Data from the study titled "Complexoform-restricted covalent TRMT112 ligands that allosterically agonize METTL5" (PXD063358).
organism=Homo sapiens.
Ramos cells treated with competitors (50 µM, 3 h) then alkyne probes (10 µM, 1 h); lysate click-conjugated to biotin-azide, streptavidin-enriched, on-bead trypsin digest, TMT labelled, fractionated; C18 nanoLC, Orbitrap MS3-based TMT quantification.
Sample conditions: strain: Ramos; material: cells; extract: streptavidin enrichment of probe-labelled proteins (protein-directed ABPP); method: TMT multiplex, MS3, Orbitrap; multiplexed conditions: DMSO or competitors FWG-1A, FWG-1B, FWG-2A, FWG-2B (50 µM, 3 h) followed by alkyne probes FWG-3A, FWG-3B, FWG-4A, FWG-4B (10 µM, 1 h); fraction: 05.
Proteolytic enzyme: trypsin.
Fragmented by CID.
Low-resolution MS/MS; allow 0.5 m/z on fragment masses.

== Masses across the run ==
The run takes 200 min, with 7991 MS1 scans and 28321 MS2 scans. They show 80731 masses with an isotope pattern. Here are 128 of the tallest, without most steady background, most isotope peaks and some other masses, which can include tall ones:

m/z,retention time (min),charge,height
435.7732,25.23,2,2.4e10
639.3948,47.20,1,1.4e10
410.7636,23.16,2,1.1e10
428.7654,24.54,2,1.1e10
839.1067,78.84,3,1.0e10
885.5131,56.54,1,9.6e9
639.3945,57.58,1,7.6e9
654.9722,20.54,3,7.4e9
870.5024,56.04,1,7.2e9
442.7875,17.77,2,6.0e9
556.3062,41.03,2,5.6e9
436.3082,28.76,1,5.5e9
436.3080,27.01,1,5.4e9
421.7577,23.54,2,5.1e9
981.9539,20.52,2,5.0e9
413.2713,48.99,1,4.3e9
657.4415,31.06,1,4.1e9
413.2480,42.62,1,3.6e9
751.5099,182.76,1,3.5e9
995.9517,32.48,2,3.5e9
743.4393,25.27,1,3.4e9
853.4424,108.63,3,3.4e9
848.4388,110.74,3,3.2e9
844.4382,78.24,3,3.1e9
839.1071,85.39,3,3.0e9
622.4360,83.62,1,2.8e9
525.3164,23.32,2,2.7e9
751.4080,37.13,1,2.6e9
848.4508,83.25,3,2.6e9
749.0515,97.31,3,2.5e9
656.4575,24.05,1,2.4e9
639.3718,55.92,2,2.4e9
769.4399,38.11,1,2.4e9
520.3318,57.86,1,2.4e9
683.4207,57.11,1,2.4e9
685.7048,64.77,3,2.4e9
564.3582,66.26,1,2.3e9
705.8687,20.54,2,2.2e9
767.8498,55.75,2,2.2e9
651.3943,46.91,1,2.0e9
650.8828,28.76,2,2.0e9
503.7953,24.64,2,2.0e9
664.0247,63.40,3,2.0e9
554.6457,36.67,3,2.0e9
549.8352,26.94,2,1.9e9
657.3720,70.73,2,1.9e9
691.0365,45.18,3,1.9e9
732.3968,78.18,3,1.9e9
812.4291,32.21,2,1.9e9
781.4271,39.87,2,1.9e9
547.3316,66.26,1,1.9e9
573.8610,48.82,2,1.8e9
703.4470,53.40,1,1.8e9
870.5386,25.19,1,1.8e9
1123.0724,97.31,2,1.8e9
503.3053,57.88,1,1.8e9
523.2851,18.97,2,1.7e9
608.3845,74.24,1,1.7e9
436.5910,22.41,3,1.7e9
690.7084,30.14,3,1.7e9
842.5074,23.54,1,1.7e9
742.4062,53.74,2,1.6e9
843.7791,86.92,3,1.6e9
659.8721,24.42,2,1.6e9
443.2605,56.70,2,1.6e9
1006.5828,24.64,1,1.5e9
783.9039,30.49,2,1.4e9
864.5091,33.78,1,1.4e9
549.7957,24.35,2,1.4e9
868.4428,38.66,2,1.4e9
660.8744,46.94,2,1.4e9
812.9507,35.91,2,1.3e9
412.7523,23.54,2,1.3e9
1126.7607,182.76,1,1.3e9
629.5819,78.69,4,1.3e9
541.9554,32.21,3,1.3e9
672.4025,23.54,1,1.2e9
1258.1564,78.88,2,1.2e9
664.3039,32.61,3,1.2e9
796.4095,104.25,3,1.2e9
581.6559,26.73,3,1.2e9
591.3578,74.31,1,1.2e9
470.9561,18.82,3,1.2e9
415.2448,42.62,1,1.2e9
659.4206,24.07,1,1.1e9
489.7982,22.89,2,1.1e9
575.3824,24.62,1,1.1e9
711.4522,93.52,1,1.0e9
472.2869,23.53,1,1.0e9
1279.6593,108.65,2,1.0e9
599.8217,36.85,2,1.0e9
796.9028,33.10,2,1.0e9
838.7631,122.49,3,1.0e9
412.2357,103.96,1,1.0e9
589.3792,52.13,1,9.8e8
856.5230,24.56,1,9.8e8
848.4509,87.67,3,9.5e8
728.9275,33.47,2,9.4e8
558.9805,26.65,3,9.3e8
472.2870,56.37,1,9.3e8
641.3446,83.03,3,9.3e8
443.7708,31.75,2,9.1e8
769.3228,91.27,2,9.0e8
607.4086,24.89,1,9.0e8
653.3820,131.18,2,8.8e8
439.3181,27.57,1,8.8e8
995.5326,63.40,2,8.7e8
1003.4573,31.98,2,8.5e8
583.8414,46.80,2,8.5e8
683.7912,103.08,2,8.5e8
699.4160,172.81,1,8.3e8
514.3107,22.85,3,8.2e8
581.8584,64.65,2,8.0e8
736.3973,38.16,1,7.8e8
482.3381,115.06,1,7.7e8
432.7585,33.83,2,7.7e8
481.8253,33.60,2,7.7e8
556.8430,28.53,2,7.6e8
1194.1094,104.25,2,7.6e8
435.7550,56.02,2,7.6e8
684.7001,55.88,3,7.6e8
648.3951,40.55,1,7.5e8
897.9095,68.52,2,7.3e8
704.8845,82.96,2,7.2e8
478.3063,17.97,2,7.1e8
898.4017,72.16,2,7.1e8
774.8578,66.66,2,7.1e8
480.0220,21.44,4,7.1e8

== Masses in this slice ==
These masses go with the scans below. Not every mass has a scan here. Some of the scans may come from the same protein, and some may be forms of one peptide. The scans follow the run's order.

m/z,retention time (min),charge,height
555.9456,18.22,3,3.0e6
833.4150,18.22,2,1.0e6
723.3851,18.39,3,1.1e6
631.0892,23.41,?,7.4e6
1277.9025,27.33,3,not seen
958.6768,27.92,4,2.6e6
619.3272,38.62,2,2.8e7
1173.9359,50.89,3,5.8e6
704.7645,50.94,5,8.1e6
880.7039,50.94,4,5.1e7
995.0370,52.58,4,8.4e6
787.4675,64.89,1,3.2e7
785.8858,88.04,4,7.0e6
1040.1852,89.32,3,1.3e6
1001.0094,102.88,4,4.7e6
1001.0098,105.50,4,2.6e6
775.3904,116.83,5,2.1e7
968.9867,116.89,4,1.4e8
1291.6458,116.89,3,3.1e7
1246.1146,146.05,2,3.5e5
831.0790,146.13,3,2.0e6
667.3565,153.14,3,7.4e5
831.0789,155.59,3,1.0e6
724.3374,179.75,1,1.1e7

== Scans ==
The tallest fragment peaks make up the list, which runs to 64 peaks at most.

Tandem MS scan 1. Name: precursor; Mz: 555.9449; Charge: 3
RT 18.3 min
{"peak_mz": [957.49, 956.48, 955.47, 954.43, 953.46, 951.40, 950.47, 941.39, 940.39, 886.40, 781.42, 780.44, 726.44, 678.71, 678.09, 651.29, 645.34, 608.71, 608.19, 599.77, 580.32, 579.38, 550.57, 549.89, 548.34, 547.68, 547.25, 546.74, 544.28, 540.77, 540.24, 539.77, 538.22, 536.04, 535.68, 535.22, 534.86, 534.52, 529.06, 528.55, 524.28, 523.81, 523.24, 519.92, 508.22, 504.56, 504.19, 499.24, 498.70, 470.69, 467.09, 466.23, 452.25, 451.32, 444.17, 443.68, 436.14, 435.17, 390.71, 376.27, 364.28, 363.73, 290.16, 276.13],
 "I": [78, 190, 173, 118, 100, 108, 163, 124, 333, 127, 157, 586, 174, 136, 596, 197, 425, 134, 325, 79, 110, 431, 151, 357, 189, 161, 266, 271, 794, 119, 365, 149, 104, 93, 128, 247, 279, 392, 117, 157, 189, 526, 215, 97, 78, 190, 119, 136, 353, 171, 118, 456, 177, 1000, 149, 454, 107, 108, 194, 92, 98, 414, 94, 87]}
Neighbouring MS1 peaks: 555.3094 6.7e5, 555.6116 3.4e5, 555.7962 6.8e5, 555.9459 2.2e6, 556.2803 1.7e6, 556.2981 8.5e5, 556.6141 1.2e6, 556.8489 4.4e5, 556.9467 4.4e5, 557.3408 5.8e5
Interpretation: [TMTpro]-AM[Oxidation]QEC[Carbamidomethyl]M[Oxidation]QK[TMTpro] (99%)
From: Mitochondrial intermembrane space import and assembly protein 40 (CHCHD4, Q8N4Q1)
Assigned peaks: y1 +K[TMTpro] 451.32 | y2 +Q 579.38 | y2^2 290.16 | y3 +M[Oxidation] 726.44 | y3^2 363.73 | y4 +C[Carbamidomethyl] 886.40 | y4^2 443.68 | y5^2 +E 508.22 | b1 +[TMTpro]-A 376.27 | b2 +M[Oxidation] 523.24 | b3 +Q 651.29 | b4 +E 780.44 | b4^2 390.71 | b5 +C[Carbamidomethyl] 940.39 | b5^2 470.69 | b6^2 +M[Oxidation] 544.28 | b7^2 +Q 608.19 | b6-H2O^2 535.22 | p-H2O^3 549.89 | y1 M+1 452.25 | y2 M+1 580.32 | b4 M+1 781.42 | b5 M+1 941.39

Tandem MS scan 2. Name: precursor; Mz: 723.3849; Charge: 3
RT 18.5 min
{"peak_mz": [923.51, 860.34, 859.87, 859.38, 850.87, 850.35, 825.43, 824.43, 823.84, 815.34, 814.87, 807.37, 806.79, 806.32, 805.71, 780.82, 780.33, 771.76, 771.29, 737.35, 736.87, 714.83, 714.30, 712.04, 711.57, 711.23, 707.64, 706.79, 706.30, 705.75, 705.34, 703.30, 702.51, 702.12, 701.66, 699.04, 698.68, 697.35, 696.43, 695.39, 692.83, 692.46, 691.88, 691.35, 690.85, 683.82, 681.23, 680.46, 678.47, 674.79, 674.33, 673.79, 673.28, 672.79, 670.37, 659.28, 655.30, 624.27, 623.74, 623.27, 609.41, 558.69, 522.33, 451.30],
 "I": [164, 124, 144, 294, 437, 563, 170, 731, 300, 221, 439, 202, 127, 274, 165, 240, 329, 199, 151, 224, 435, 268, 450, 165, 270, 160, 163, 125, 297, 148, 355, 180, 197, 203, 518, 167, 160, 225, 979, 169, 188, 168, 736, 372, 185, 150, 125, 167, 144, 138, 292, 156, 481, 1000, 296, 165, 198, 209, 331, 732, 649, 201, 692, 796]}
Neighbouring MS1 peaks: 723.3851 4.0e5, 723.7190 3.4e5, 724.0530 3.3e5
Interpretation: [TMTpro]-HEVSSSGQEVQSSAK[TMTpro] (99%)
From: Keratin, type I cytoskeletal 9 (KRT9, P35527) (or a close relative), a common contaminant
Assigned peaks: y1 +K[TMTpro] 451.30 | y2 +A 522.33 | y3 +S 609.41 | y4 +S 696.43 | y5 +Q 824.43 | y6 +V 923.51 | b3 +[TMTpro]-HEV 670.37 | b8^2 558.69 | b9^2 +E 623.27 | b10^2 +V 672.79 | b11^2 +Q 736.87 | b12^2 +S 780.33 | b13^2 +S 823.84 | b14^2 +A 859.38 | y4 M+1 697.35 | y5 M+1 825.43

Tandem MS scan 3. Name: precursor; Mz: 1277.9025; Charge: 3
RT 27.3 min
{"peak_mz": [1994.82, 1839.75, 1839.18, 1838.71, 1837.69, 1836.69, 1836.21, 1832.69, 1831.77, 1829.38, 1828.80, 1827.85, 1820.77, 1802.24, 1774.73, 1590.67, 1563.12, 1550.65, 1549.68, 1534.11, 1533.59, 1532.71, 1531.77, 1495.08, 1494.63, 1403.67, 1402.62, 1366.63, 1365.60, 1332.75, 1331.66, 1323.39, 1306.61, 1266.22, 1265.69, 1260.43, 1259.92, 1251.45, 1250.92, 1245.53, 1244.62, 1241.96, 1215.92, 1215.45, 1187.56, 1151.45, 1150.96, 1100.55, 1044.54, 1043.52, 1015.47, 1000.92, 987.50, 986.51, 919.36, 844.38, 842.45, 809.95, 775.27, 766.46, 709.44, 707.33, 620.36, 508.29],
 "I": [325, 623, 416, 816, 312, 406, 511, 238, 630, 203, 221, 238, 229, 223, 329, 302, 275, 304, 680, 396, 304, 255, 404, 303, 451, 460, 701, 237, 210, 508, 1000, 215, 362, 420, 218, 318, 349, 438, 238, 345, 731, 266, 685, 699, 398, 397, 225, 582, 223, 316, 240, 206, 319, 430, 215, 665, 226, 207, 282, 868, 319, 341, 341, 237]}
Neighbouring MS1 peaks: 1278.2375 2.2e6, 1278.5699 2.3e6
Interpretation: [TMTpro]-GGSGGSHGGGSGFGGESGGSYGGGEEASGSGGGYGGGSGK[TMTpro] (99%)
From: Keratin, type I cytoskeletal 9 (KRT9, P35527) (or a close relative), a common contaminant
Assigned peaks: y2 +GK[TMTpro] 508.29 | y5 +GGS 709.44 | y6 +G 766.46 | y8 +GY 986.51 | y9 +G 1043.52 | y10 +G 1100.55 | y11 +S 1187.56 | y12 +G 1244.62 | y13 +S 1331.66 | y14 +A 1402.62 | y15 +E 1531.77 | y18 +GGE 1774.73 | y19 +G 1831.77 | y20 +Y 1994.82 | y29^2 1365.60 | y33^2 1494.63 | y34^2 +H 1563.12 | b5 620.36 | b6 +S 707.33 | b7 +H 844.38 | b10 +GGG 1015.47 | b13 +SGF 1306.61 | b16 +GGE 1549.68 | b16^2 775.27 | b20^2 919.36 | b21^2 +Y 1000.92 | b25^2 1151.45 | b26^2 +E 1215.45 | b27^2 +A 1251.45 | b29^2 +SG 1323.39 | b30^2 +S 1366.63 | b34^2 1534.11 | b36^2 +GG 1590.67 | b17-H2O^2 809.95 | b27-H2O^2 1241.96 | y8 M+1 987.50 | y9 M+1 1044.54 | y12 M+1 1245.53 | y13 M+1 1332.75 | y14 M+1 1403.67 | y15 M+1 1532.71 | b16 M+1 1550.65 | y19 M+1 1832.69

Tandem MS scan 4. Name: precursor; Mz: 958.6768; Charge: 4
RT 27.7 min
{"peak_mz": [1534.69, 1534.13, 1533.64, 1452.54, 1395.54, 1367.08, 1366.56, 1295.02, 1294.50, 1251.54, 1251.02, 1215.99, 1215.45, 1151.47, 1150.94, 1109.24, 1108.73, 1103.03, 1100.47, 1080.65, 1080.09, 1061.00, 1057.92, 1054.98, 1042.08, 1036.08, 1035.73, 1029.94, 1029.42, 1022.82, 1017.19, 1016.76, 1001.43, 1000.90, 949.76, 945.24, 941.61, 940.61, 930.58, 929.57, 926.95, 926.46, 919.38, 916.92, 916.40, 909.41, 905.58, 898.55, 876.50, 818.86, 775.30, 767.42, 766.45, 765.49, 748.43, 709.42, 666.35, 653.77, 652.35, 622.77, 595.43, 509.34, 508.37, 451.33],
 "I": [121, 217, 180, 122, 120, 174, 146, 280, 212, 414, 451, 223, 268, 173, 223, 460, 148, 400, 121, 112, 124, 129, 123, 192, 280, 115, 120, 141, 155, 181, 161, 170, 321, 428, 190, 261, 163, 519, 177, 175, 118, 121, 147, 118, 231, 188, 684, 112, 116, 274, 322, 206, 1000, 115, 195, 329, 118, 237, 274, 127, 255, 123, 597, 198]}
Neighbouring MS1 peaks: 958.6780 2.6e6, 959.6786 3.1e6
Same neutral mass as scan 3, in a different charge state and at about the same time. Shared peaks include that scan's b26^2, b27^2, b30^2, b34^2, y2, y5, y6 and y10.
Interpretation: [TMTpro]-GGSGGSHGGGSGFGGESGGSYGGGEEASGSGGGYGGGSGK[TMTpro] (99%)
From: Keratin, type I cytoskeletal 9 (KRT9, P35527) (or a close relative), a common contaminant
Assigned peaks: y1 +K[TMTpro] 451.33 | y2 +G 508.37 | y3 +S 595.43 | y4 +G 652.35 | y5 +G 709.42 | y6 +G 766.45 | y7 +Y 929.57 | y10 +GGG 1100.47 | y13^2 +SGS 666.35 | y19^2 916.40 | b13^2 653.77 | b16^2 +GGE 775.30 | b17^2 +S 818.86 | b20^2 +GGS 919.38 | b21^2 +Y 1000.90 | b22^2 +G 1029.42 | b23^2 +G 1057.92 | b25^2 +GE 1150.94 | b26^2 +E 1215.45 | b27^2 +A 1251.02 | b28^2 +S 1295.02 | b30^2 +GS 1366.56 | b34^2 1534.13 | y6-H2O 748.43 | y2 M+1 509.34 | y6 M+1 767.42

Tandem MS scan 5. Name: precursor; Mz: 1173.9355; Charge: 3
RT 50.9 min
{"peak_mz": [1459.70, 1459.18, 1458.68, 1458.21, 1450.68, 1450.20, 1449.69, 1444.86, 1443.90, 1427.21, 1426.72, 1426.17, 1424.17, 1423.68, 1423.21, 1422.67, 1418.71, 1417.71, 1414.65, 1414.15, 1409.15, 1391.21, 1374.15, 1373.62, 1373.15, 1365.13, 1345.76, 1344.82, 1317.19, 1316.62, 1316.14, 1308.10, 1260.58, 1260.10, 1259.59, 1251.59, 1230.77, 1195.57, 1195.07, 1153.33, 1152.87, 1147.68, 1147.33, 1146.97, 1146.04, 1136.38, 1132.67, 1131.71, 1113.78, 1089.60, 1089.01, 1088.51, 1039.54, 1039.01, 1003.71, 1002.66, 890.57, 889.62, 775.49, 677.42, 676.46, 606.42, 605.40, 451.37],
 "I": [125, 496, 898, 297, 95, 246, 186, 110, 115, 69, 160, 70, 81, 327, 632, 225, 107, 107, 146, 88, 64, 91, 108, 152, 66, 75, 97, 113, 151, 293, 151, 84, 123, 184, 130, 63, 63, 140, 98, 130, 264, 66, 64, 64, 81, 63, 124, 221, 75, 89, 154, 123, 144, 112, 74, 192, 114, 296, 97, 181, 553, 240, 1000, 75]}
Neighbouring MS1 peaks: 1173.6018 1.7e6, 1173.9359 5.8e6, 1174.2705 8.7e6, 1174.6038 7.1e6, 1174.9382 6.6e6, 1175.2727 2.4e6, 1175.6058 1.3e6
Interpretation: NHK[TMTpro]EEM[Oxidation]SQLTGQNSGDVNVEINVAPGK[TMTpro] (98%)
From: Keratin, type I cytoskeletal 9 (KRT9, P35527) (or a close relative), a common contaminant
Assigned peaks: y1 +K[TMTpro] 451.37 | y3 +PG 605.40 | y4 +A 676.46 | y5 +V 775.49 | y6 +N 889.62 | y7 +I 1002.66 | y8 +E 1131.71 | y9 +V 1230.77 | y10 +N 1344.82 | y11 +V 1443.90 | y24^2 1418.71 | b9 1417.71 | b16^2 1039.01 | b17^2 +V 1089.01 | b18^2 +N 1146.04 | b19^2 +V 1195.57 | b20^2 +E 1259.59 | b21^2 +I 1316.62 | b22^2 +N 1373.15 | b23^2 +V 1422.67 | b24^2 +A 1458.68 | y8-H2O 1113.78 | y3 M+1 606.42 | y4 M+1 677.42 | y6 M+1 890.57 | y7 M+1 1003.71 | y8 M+1 1132.67 | y10 M+1 1345.76 | y11 M+1 1444.86

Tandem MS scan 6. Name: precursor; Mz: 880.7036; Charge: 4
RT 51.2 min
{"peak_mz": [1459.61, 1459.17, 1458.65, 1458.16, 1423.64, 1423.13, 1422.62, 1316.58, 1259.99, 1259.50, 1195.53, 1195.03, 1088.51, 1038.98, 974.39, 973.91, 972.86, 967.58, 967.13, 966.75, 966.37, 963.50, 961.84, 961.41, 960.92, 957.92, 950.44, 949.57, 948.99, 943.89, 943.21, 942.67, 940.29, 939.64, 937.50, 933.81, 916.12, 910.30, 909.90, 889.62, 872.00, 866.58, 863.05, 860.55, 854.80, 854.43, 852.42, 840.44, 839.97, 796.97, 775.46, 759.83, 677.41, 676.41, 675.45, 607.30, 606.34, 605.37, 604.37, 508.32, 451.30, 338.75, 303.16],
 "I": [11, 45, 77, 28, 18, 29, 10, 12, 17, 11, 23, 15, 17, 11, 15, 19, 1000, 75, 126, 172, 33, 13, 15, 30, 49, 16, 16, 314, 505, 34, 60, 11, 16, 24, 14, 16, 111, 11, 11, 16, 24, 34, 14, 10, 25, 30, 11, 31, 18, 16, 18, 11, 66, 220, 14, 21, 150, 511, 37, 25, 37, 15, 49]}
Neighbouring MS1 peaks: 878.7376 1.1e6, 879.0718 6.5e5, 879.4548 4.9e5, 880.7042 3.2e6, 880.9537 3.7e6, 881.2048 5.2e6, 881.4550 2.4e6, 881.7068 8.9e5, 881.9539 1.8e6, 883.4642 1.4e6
The same neutral mass as scan 5, in a different charge state and at about the same time. Recurring here: scan 5's b19^2, b23^2, b24^2, y1, y3 and y4.
Interpretation: NHK[TMTpro]EEM[Oxidation]SQLTGQNSGDVNVEINVAPGK[TMTpro] (98%)
From: Keratin, type I cytoskeletal 9 (KRT9, P35527) (or a close relative), a common contaminant
Assigned peaks: y1 +K[TMTpro] 451.30 | y2 +G 508.32 | y3 +P 605.37 | y3^2 303.16 | y4 +A 676.41 | b19^2 1195.53 | b22^3 +EIN 916.12 | b23^2 +V 1423.13 | b23^3 948.99 | b24^2 +A 1458.65 | b14-H2O^2 943.89 | b24-H2O^3 966.75 | y16^2 or b24^3 972.86 | y3 M+1 606.34 | y4 M+1 677.41

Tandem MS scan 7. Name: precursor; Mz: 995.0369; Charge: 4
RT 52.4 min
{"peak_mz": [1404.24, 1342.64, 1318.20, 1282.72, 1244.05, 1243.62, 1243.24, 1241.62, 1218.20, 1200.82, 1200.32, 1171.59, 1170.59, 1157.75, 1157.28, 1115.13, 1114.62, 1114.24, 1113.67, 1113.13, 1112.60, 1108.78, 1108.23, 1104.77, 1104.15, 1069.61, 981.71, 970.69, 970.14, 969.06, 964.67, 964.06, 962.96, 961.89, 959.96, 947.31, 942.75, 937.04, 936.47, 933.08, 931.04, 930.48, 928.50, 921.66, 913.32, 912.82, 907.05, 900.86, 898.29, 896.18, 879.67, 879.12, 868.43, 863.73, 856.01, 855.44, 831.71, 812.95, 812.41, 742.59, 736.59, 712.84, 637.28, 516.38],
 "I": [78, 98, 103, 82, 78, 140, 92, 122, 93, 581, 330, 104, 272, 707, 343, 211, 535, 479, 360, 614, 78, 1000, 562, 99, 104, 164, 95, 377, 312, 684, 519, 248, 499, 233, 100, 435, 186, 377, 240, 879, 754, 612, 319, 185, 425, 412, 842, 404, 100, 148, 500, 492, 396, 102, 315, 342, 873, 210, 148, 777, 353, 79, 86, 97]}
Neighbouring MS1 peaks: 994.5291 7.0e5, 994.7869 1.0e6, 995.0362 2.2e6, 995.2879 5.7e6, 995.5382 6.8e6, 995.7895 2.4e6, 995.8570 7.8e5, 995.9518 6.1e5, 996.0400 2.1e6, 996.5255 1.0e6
Interpretation: [TMTpro]-EK[TMTpro]K[TMTpro]PAEQAEETAPIEATATK[TMTpro]EEEGSS (99%)
From: Mitochondrial intermembrane space import and assembly protein 40 (CHCHD4, Q8N4Q1)
Assigned peaks: y6 637.28 | y7 +K[TMTpro] 1069.61 | y8 +T 1170.59 | y9 +A 1241.62 | y10 +T 1342.64 | y16^2 962.96 | b8^2 898.29 | b12^2 1113.13 | b14^2 +PI 1218.20 | b16^2 +EA 1318.20 | b18^2 +TA 1404.24 | b20^3 +TK[TMTpro] 1114.62 | b23^3 +EEE 1243.62 | y15^2 or b17^3 912.82 | b15^2 or y22-H2O^2 1282.72 | y8 M+1 1171.59

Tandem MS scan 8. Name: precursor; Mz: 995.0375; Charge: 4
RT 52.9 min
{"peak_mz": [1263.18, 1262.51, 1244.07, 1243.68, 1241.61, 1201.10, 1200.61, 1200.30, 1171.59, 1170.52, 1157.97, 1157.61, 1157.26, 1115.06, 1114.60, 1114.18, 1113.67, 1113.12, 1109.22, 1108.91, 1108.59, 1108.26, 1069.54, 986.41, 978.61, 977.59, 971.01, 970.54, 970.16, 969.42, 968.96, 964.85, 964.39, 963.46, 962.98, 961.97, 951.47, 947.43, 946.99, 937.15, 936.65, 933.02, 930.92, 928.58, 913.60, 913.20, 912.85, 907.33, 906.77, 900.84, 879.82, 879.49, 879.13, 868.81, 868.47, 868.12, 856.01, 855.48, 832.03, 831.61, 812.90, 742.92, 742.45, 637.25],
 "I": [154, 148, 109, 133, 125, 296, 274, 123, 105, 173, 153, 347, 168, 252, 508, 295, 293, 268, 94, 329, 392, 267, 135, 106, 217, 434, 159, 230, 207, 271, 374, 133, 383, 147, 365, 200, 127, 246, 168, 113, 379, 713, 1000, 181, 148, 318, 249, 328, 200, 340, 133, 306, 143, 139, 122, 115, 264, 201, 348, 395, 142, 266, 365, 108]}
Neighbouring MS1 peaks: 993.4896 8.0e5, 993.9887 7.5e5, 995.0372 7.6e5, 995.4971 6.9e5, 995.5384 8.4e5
Same precursor as scan 7 and at about the same time. Shared peaks include that scan's b12^2, b20^3, y6, y7, y8, y9 and y16^2.
Interpretation: [TMTpro]-EK[TMTpro]K[TMTpro]PAEQAEETAPIEATATK[TMTpro]EEEGSS (99%)
From: Mitochondrial intermembrane space import and assembly protein 40 (CHCHD4, Q8N4Q1)
Assigned peaks: y6 637.25 | y7 +K[TMTpro] 1069.54 | y8 +T 1170.52 | y9 +A 1241.61 | y16^2 962.98 | b12^2 1113.12 | b16^3 879.49 | b18^3 +TA 936.65 | b20^3 +TK[TMTpro] 1114.60 | b21^3 +E 1157.61 | y8 M+1 1171.59

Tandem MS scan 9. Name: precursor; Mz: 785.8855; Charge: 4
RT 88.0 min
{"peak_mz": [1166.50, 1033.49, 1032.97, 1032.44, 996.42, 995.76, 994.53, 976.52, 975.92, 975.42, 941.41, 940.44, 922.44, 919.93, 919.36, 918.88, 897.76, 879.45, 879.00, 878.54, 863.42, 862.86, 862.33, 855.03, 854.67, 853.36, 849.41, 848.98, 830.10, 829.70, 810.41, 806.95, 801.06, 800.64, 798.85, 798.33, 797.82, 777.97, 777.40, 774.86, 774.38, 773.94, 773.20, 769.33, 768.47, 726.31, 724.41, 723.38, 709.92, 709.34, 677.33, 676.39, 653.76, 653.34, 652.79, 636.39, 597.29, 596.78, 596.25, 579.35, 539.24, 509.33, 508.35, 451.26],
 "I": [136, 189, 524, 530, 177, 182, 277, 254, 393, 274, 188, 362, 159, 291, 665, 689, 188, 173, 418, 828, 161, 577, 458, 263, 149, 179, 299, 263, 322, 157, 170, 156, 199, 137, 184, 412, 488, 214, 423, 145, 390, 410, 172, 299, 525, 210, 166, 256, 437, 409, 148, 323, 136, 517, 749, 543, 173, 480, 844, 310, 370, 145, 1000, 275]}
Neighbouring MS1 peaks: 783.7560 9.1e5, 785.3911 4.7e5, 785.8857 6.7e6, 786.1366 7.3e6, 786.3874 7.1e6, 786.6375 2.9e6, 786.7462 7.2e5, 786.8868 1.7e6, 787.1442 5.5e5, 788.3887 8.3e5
Interpretation: [TMTpro]-EIETYHNLLEGGQEDFESSGAGK[TMTpro] with a sodium ion in place of a proton (+21.982 Da) (unlocalised) (90%)
From: Keratin, type I cytoskeletal 9 (KRT9, P35527) (or a close relative), a common contaminant
Assigned peaks: y1 +K[TMTpro] 451.26 | y2 +G 508.35 | y3 +A 579.35 | y4 +G 636.39 | y5 +S 723.38 | y6 +S 810.41 | y13^2 797.82 | y14^2 +E 862.86 | y15^2 +L 918.88 | y16^2 +L 975.92 | y17^2 +N 1032.44 | b3 +[TMTpro]-EIE 676.39 | b4 +T 777.40 | b5 +Y 940.44 | b6^2 +H 539.24 | b7^2 +N 596.25 | b8^2 +L 652.79 | b9^2 +L 709.34 | b10^2 +E 773.94 | b17^2 1166.50 | b5-H2O 922.44 | y2 M+1 509.33 | b3 M+1 677.33 | b5 M+1 941.41

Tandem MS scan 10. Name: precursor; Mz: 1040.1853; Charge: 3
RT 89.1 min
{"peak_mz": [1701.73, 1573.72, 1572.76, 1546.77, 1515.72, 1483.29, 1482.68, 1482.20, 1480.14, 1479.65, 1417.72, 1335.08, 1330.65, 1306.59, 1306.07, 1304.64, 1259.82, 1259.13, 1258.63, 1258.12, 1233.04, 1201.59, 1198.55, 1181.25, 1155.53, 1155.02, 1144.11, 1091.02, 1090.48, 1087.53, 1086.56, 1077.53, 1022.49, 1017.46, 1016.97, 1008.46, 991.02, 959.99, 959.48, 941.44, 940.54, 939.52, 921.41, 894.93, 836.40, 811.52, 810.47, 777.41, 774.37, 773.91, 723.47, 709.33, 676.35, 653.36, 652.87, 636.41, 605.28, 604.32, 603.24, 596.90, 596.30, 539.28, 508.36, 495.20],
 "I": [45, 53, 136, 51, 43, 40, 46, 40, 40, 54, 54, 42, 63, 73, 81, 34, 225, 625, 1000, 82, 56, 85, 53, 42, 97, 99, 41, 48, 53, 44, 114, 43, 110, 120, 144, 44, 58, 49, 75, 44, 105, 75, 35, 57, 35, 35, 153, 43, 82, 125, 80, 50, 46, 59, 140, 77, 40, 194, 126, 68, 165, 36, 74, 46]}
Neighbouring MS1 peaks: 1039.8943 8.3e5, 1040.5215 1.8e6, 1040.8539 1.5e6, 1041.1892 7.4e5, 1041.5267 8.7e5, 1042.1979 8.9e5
Relative to scan 9, this peptide measures about 21.98 Da lighter. Shared peaks include that scan's b6^2, b7^2, b8^2, b10^2, y2, y4, y5 and y6. Moved by the same mass, divided by the ion's charge: scan 9's b17^2 to 1155.02.
Interpretation: [TMTpro]-EIETYHNLLEGGQEDFESSGAGK[TMTpro] (99%)
From: Keratin, type I cytoskeletal 9 (KRT9, P35527) (or a close relative), a common contaminant
Assigned peaks: y2 +GK[TMTpro] 508.36 | y4 +GA 636.41 | y5 +S 723.47 | y6 +S 810.47 | y7 +E 939.52 | y8 +F 1086.56 | y9 +D 1201.59 | y10 +E 1330.65 | y12 +GQ 1515.72 | y13 +G 1572.76 | y14 +E 1701.73 | b3 +[TMTpro]-EIE 676.35 | b4 +T 777.41 | b5 +Y 940.54 | b6 +H 1077.53 | b6^2 539.28 | b7^2 +N 596.30 | b8 +L 1304.64 | b8^2 652.87 | b9 +L 1417.72 | b10 +E 1546.77 | b10^2 773.91 | b13^2 +GGQ 894.93 | b14^2 +E 959.48 | b15^2 +D 1016.97 | b17^2 +FE 1155.02 | b18^2 +S 1198.55 | b21^2 +SGA 1306.07 | y7-H2O 921.41 | b19-H2O^2 1233.04 | y6 M+1 811.52 | b5 M+1 941.44 | y8 M+1 1087.53 | y13 M+1 1573.72

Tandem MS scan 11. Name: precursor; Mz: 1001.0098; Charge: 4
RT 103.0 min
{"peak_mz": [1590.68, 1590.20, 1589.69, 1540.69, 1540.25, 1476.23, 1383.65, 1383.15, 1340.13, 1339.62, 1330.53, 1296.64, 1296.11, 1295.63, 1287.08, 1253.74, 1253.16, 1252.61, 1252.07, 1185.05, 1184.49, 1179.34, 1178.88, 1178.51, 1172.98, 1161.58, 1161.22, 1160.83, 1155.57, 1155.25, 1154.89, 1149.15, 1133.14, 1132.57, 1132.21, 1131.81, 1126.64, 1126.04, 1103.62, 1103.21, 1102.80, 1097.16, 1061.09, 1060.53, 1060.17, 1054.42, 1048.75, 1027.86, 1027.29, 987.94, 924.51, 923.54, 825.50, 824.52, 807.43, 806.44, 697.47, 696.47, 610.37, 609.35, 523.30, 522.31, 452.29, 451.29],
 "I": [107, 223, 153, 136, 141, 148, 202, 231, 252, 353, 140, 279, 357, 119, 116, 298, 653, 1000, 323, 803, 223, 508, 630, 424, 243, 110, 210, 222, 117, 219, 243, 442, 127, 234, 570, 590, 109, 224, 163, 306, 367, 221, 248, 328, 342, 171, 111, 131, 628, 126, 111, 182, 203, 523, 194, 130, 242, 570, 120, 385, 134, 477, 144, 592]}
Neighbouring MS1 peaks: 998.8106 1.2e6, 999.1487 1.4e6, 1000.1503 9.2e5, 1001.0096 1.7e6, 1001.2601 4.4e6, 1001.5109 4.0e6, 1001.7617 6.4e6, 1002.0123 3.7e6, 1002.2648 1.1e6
Compared with scan 2, the neutral mass is about 1832.88 Da heavier. Shared peaks include scan 2's y1, y2, y3, y4, y5 and y6. Shifted by that mass, divided by the ion's charge: that scan's b10^2 to 1589.69 (b25^2 here).
Interpretation: [TMTpro]-KDIENQYETQITQIEHEVSSSGQEVQSSAK[TMTpro] (55%); or K[TMTpro]DIENQYETQITQIEHEVSSSGQEVQSSAK[TMTpro] (30%)
Localization is not certain.
From: Keratin, type I cytoskeletal 9 (KRT9, P35527) (or a close relative), a common contaminant
Assigned peaks under the best match: y1 +K[TMTpro] 451.29 | y2 +A 522.31 | y3 +S 609.35 | y4 +S 696.47 | y5 +Q 824.52 | y6 +V 923.54 | b18^2 1252.61 | b19^2 +S 1296.11 | b21^2 +SS 1383.15 | b25^2 1589.69 | b25^3 1060.17 | b26^3 +Q 1102.80 | b27^3 +S 1131.81 | b28^3 +S 1160.83 | y5-H2O 806.44 | y5-NH3 807.43 | y16-H2O^2 987.94 | y24-H2O^2 1476.23 | a8 1296.64 | b29^3 or y29-H2O^3 1184.49 | b19-NH3^2 or b19-H2O^2 1287.08 | y22^2 or b20^2 1339.62 | y1 M+1 452.29 | y2 M+1 523.30 | y3 M+1 610.37 | y4 M+1 697.47 | y5 M+1 825.50 | y6 M+1 924.51

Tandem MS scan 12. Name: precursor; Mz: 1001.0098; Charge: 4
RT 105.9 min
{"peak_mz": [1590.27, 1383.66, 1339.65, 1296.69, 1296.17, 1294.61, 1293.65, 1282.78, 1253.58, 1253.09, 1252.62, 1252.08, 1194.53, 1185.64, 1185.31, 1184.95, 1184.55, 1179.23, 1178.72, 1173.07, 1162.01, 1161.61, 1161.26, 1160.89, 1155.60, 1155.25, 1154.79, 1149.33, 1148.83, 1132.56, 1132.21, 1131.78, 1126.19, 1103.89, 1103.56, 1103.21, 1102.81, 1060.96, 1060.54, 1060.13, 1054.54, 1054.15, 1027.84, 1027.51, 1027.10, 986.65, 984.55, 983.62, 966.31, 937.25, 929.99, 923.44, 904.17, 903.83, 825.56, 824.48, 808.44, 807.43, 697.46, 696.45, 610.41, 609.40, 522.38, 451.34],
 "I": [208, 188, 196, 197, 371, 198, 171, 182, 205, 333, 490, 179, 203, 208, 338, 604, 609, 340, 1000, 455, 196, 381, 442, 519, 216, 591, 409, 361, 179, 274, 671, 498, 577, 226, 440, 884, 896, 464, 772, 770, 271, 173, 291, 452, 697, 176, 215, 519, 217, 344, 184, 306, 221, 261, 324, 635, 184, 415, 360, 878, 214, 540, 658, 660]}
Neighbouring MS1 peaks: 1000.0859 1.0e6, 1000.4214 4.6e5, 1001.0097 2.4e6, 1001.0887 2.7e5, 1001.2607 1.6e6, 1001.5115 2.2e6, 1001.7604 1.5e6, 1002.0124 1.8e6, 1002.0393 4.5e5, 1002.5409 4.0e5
Interpretation: K[TMTpro]DIENQYETQITQIEHEVSSSGQEVQSSAK[TMTpro] (45%); or [TMTpro]-KDIENQYETQITQIEHEVSSSGQEVQSSAK[TMTpro] (40%)
Localization is not certain.
From: Keratin, type I cytoskeletal 9 (KRT9, P35527) (or a close relative), a common contaminant
Assigned peaks under the best match: y1 +K[TMTpro] 451.34 | y2 +A 522.38 | y3 +S 609.40 | y4 +S 696.45 | y5 +Q 824.48 | y6 +V 923.44 | b18^2 1252.62 | b24^3 1027.10 | b25^3 +V 1060.13 | b26^3 +Q 1102.81 | b27^3 +S 1131.78 | b28^3 +S 1160.89 | a8 1296.69 | y22^2 or b20^2 1339.65 | y3 M+1 610.41 | y4 M+1 697.46 | y5 M+1 825.56

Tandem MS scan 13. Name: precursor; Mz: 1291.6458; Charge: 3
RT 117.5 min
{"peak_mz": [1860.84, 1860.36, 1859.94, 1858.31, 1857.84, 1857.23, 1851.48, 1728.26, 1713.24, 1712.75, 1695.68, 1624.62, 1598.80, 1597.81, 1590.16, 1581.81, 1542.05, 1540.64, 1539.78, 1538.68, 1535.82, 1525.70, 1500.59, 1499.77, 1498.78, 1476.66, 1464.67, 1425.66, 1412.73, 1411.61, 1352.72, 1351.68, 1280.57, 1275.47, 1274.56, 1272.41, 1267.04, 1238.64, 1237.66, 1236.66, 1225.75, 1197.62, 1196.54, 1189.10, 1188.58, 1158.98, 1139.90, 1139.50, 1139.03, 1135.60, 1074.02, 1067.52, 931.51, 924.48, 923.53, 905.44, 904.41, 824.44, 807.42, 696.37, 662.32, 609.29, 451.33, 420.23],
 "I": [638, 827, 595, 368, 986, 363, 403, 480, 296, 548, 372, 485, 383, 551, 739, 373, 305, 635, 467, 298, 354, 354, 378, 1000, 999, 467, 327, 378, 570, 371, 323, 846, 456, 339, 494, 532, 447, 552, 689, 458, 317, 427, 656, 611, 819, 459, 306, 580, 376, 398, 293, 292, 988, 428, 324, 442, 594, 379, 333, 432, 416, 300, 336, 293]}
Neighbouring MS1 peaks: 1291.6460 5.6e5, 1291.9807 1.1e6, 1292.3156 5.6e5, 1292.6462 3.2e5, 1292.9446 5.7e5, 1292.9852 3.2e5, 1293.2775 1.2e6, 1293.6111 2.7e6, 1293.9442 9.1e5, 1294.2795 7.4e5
Relative to scan 2, this peptide measures about 1704.78 Da heavier. The peaks in common include scan 2's y1, y3, y4, y5 and y6.
Interpretation: [TMTpro]-DIENQYETQITQIEHEVSSSGQEVQSSAK[TMTpro] (99%)
From: Keratin, type I cytoskeletal 9 (KRT9, P35527) (or a close relative), a common contaminant
Assigned peaks: y1 +K[TMTpro] 451.33 | y3 +SA 609.29 | y4 +S 696.37 | y5 +Q 824.44 | y6 +V 923.53 | y9 +GQE 1237.66 | y12 +SSS 1498.78 | y13 +V 1597.81 | b1 +[TMTpro]-D 420.23 | b3 +IE 662.32 | b5 +NQ 904.41 | b6 +Y 1067.52 | b7 +E 1196.54 | b9 +TQ 1425.66 | b10 +I 1538.68 | b15^2 1074.02 | b16^2 +E 1139.03 | b17^2 +V 1188.58 | b24^2 1525.70 | y11 or b22^2 1411.61 | b5 M+1 905.44 | b7 M+1 1197.62 | y9 M+1 1238.64 | y12 M+1 1499.77 | y13 M+1 1598.80

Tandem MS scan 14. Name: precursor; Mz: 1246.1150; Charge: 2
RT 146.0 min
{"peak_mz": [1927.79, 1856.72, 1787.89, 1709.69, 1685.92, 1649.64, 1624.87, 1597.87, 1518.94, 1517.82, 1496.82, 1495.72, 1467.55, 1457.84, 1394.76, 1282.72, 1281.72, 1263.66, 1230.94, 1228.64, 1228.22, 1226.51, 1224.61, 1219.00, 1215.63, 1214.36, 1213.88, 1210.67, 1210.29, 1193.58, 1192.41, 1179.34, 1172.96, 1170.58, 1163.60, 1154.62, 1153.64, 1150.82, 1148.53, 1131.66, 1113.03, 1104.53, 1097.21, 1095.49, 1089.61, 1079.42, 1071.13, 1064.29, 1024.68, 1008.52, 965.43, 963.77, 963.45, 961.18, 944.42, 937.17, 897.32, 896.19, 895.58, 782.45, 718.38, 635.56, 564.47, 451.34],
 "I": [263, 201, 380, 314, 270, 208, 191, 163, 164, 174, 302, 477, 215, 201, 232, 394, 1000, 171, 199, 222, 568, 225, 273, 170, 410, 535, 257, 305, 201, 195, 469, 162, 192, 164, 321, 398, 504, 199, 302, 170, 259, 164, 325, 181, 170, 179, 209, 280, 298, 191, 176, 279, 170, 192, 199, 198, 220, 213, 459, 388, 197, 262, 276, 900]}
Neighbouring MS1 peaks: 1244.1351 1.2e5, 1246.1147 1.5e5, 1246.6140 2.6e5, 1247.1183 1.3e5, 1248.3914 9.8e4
Interpretation: SDLEMQYETLQEELM[Oxidation]ALK[TMTpro] (99%)
From: Keratin, type I cytoskeletal 9 (KRT9, P35527) (or a close relative), a common contaminant
Assigned peaks: y1 +K[TMTpro] 451.34 | y2 +L 564.47 | y3 +A 635.56 | y4 +M[Oxidation] 782.45 | y5 +L 895.58 | y6 +E 1024.68 | y7 +E 1153.64 | y8 +Q 1281.72 | y9 +L 1394.76 | y10 +T 1495.72 | y11 +E 1624.87 | y12 +Y 1787.89 | b9 1097.21 | b10 +L 1210.67 | b12 +QE 1467.55 | b14 +EL 1709.69 | b15 +M[Oxidation] 1856.72 | b16 +A 1927.79 | y8-H2O 1263.66 | b9-H2O 1079.42 | y7 M+1 1154.62 | y8 M+1 1282.72 | y10 M+1 1496.82

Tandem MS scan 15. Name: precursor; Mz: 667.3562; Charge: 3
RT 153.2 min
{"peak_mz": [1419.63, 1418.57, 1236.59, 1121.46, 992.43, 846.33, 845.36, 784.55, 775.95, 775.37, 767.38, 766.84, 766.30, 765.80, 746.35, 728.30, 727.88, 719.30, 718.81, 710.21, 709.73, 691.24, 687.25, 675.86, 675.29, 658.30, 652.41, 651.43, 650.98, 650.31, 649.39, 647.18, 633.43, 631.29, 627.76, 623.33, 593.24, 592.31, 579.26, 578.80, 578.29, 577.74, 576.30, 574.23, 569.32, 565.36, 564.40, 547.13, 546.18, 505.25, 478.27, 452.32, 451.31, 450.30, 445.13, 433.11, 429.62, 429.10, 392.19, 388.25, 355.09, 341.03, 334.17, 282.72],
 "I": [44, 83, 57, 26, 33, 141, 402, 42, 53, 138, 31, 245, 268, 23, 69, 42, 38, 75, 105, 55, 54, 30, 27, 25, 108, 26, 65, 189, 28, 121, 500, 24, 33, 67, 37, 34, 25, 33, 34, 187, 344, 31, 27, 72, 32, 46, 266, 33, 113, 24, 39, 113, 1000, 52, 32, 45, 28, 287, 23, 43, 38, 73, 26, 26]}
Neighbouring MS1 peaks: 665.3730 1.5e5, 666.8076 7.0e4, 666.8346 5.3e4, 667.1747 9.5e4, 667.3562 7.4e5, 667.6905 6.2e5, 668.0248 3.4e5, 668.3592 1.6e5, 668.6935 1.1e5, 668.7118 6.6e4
Interpretation: ADM[Oxidation]VIEAVFEDLSLK[TMTpro] (99%)
From: Trifunctional enzyme subunit alpha, mitochondrial (HADHA, P40939)
Assigned peaks: y1 +K[TMTpro] 451.31 | y2 +L 564.40 | y2^2 282.72 | y3 +S 651.43 | y7^2 578.29 | y8^2 +V 627.76 | y10^2 +EA 727.88 | y11^2 +I 784.55 | b3 +ADM[Oxidation] 334.17 | b4 +V 433.11 | b5 +I 546.18 | b6 +E 675.29 | b7 +A 746.35 | b8 +V 845.36 | b9 +F 992.43 | b10 +E 1121.46 | b11 +D 1236.59 | b13^2 +LS 718.81 | b14^2 +L 775.37 | y3-H2O 633.43 | y7-H2O^2 569.32 | b13-H2O 1418.57 | b14-H2O^2 766.30 | y1 M+1 452.32 | b5 M+1 547.13 | y2 M+1 565.36 | y3 M+1 652.41 | b8 M+1 846.33 | b13-H2O M+1 1419.63

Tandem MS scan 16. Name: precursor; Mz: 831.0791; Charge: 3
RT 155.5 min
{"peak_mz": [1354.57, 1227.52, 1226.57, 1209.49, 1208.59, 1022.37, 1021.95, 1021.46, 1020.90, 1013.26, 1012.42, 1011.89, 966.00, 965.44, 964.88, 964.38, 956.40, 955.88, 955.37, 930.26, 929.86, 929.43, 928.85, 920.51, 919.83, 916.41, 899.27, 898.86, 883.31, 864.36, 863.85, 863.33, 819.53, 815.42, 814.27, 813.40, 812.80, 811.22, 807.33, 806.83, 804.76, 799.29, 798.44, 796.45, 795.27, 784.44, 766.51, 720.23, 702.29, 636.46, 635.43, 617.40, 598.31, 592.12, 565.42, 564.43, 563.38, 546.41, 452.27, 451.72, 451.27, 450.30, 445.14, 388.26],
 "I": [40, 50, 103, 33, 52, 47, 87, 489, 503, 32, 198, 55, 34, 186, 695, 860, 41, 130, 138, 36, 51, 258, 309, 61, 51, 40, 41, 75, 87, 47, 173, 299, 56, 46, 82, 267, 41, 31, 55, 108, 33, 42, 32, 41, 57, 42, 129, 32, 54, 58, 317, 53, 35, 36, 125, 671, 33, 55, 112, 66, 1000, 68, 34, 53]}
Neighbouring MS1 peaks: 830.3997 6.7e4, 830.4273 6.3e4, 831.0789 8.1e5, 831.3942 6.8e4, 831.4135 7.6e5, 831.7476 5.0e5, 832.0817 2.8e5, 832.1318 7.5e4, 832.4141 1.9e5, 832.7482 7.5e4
The same neutral mass as scan 14, at another charge, but 10 min later. A modification may sit on another residue here, which would move the fragments between the two sites. The peaks in common include that scan's y1, y2 and y3.
Interpretation: SDLEM[Oxidation]QYETLQEELMALK[TMTpro] (99%)
From: Keratin, type I cytoskeletal 9 (KRT9, P35527) (or a close relative), a common contaminant
Assigned peaks: y1 +K[TMTpro] 451.27 | y2 +L 564.43 | y3 +A 635.43 | y4 +M 766.51 | b4 445.14 | b5 +M[Oxidation] 592.12 | b6 +Q 720.23 | b7 +Y 883.31 | b8 +E 1012.42 | b10 +TL 1226.57 | b11 +Q 1354.57 | b13^2 +EE 806.83 | b14^2 +L 863.33 | b15^2 +M 928.85 | b16^2 +A 964.38 | b17^2 +L 1020.90 | y2-H2O 546.41 | y3-H2O 617.40 | b6-H2O 702.29 | b16-H2O^2 955.37 | y2 M+1 565.42 | y3 M+1 636.46 | b8 M+1 1013.26 | b10 M+1 1227.52

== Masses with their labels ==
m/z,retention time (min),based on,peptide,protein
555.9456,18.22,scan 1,[TMTpro]-AM[Oxidation]QEC[Carbamidomethyl]M[Oxidation]QK[TMTpro],CHCHD4
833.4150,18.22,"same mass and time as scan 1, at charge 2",[TMTpro]-AM[Oxidation]QEC[Carbamidomethyl]M[Oxidation]QK[TMTpro],CHCHD4
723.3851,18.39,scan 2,[TMTpro]-HEVSSSGQEVQSSAK[TMTpro],"KRT9 (or a close relative), a contaminant"
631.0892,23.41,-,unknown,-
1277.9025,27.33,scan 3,[TMTpro]-GGSGGSHGGGSGFGGESGGSYGGGEEASGSGGGYGGGSGK[TMTpro],"KRT9 (or a close relative), a contaminant"
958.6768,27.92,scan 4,[TMTpro]-GGSGGSHGGGSGFGGESGGSYGGGEEASGSGGGYGGGSGK[TMTpro],"KRT9 (or a close relative), a contaminant"
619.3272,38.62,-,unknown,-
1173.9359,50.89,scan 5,NHK[TMTpro]EEM[Oxidation]SQLTGQNSGDVNVEINVAPGK[TMTpro],"KRT9 (or a close relative), a contaminant"
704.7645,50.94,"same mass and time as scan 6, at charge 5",NHK[TMTpro]EEM[Oxidation]SQLTGQNSGDVNVEINVAPGK[TMTpro],"KRT9 (or a close relative), a contaminant"
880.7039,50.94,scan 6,NHK[TMTpro]EEM[Oxidation]SQLTGQNSGDVNVEINVAPGK[TMTpro],"KRT9 (or a close relative), a contaminant"
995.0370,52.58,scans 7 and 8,[TMTpro]-EK[TMTpro]K[TMTpro]PAEQAEETAPIEATATK[TMTpro]EEEGSS,CHCHD4
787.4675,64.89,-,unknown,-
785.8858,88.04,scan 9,[TMTpro]-EIETYHNLLEGGQEDFESSGAGK[TMTpro] with a sodium ion in place of a proton (+21.982 Da) (unlocalised),"KRT9 (or a close relative), a contaminant"
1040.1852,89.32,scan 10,[TMTpro]-EIETYHNLLEGGQEDFESSGAGK[TMTpro],"KRT9 (or a close relative), a contaminant"
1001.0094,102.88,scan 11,[TMTpro]-KDIENQYETQITQIEHEVSSSGQEVQSSAK[TMTpro] (site uncertain),"KRT9 (or a close relative), a contaminant"
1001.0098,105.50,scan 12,K[TMTpro]DIENQYETQITQIEHEVSSSGQEVQSSAK[TMTpro] (site uncertain),"KRT9 (or a close relative), a contaminant"
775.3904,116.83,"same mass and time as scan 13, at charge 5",[TMTpro]-DIENQYETQITQIEHEVSSSGQEVQSSAK[TMTpro],"KRT9 (or a close relative), a contaminant"
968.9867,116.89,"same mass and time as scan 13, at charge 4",[TMTpro]-DIENQYETQITQIEHEVSSSGQEVQSSAK[TMTpro],"KRT9 (or a close relative), a contaminant"
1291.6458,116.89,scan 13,[TMTpro]-DIENQYETQITQIEHEVSSSGQEVQSSAK[TMTpro],"KRT9 (or a close relative), a contaminant"
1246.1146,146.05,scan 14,SDLEMQYETLQEELM[Oxidation]ALK[TMTpro],"KRT9 (or a close relative), a contaminant"
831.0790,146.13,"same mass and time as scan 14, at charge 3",SDLEMQYETLQEELM[Oxidation]ALK[TMTpro],"KRT9 (or a close relative), a contaminant"
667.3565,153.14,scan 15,ADM[Oxidation]VIEAVFEDLSLK[TMTpro],HADHA
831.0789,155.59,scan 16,SDLEM[Oxidation]QYETLQEELMALK[TMTpro],"KRT9 (or a close relative), a contaminant"
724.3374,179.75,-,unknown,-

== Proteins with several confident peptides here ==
- Scans 1, 7 and 8: 2 peptides of Mitochondrial intermembrane space import and assembly protein 40 (CHCHD4, Q8N4Q1). These scans cover residues 93-100 and 117-142 of its 142 residues.
- Scans 2, 3, 4, 5, 6, 9, 10, 11, 12, 13, 14 and 16: 7 peptides of Keratin, type I cytoskeletal 9 (KRT9, P35527), a common contaminant. These scans cover residues 272-289, 291-317, 339-368, 450-472 and 580-619 of its 623 residues.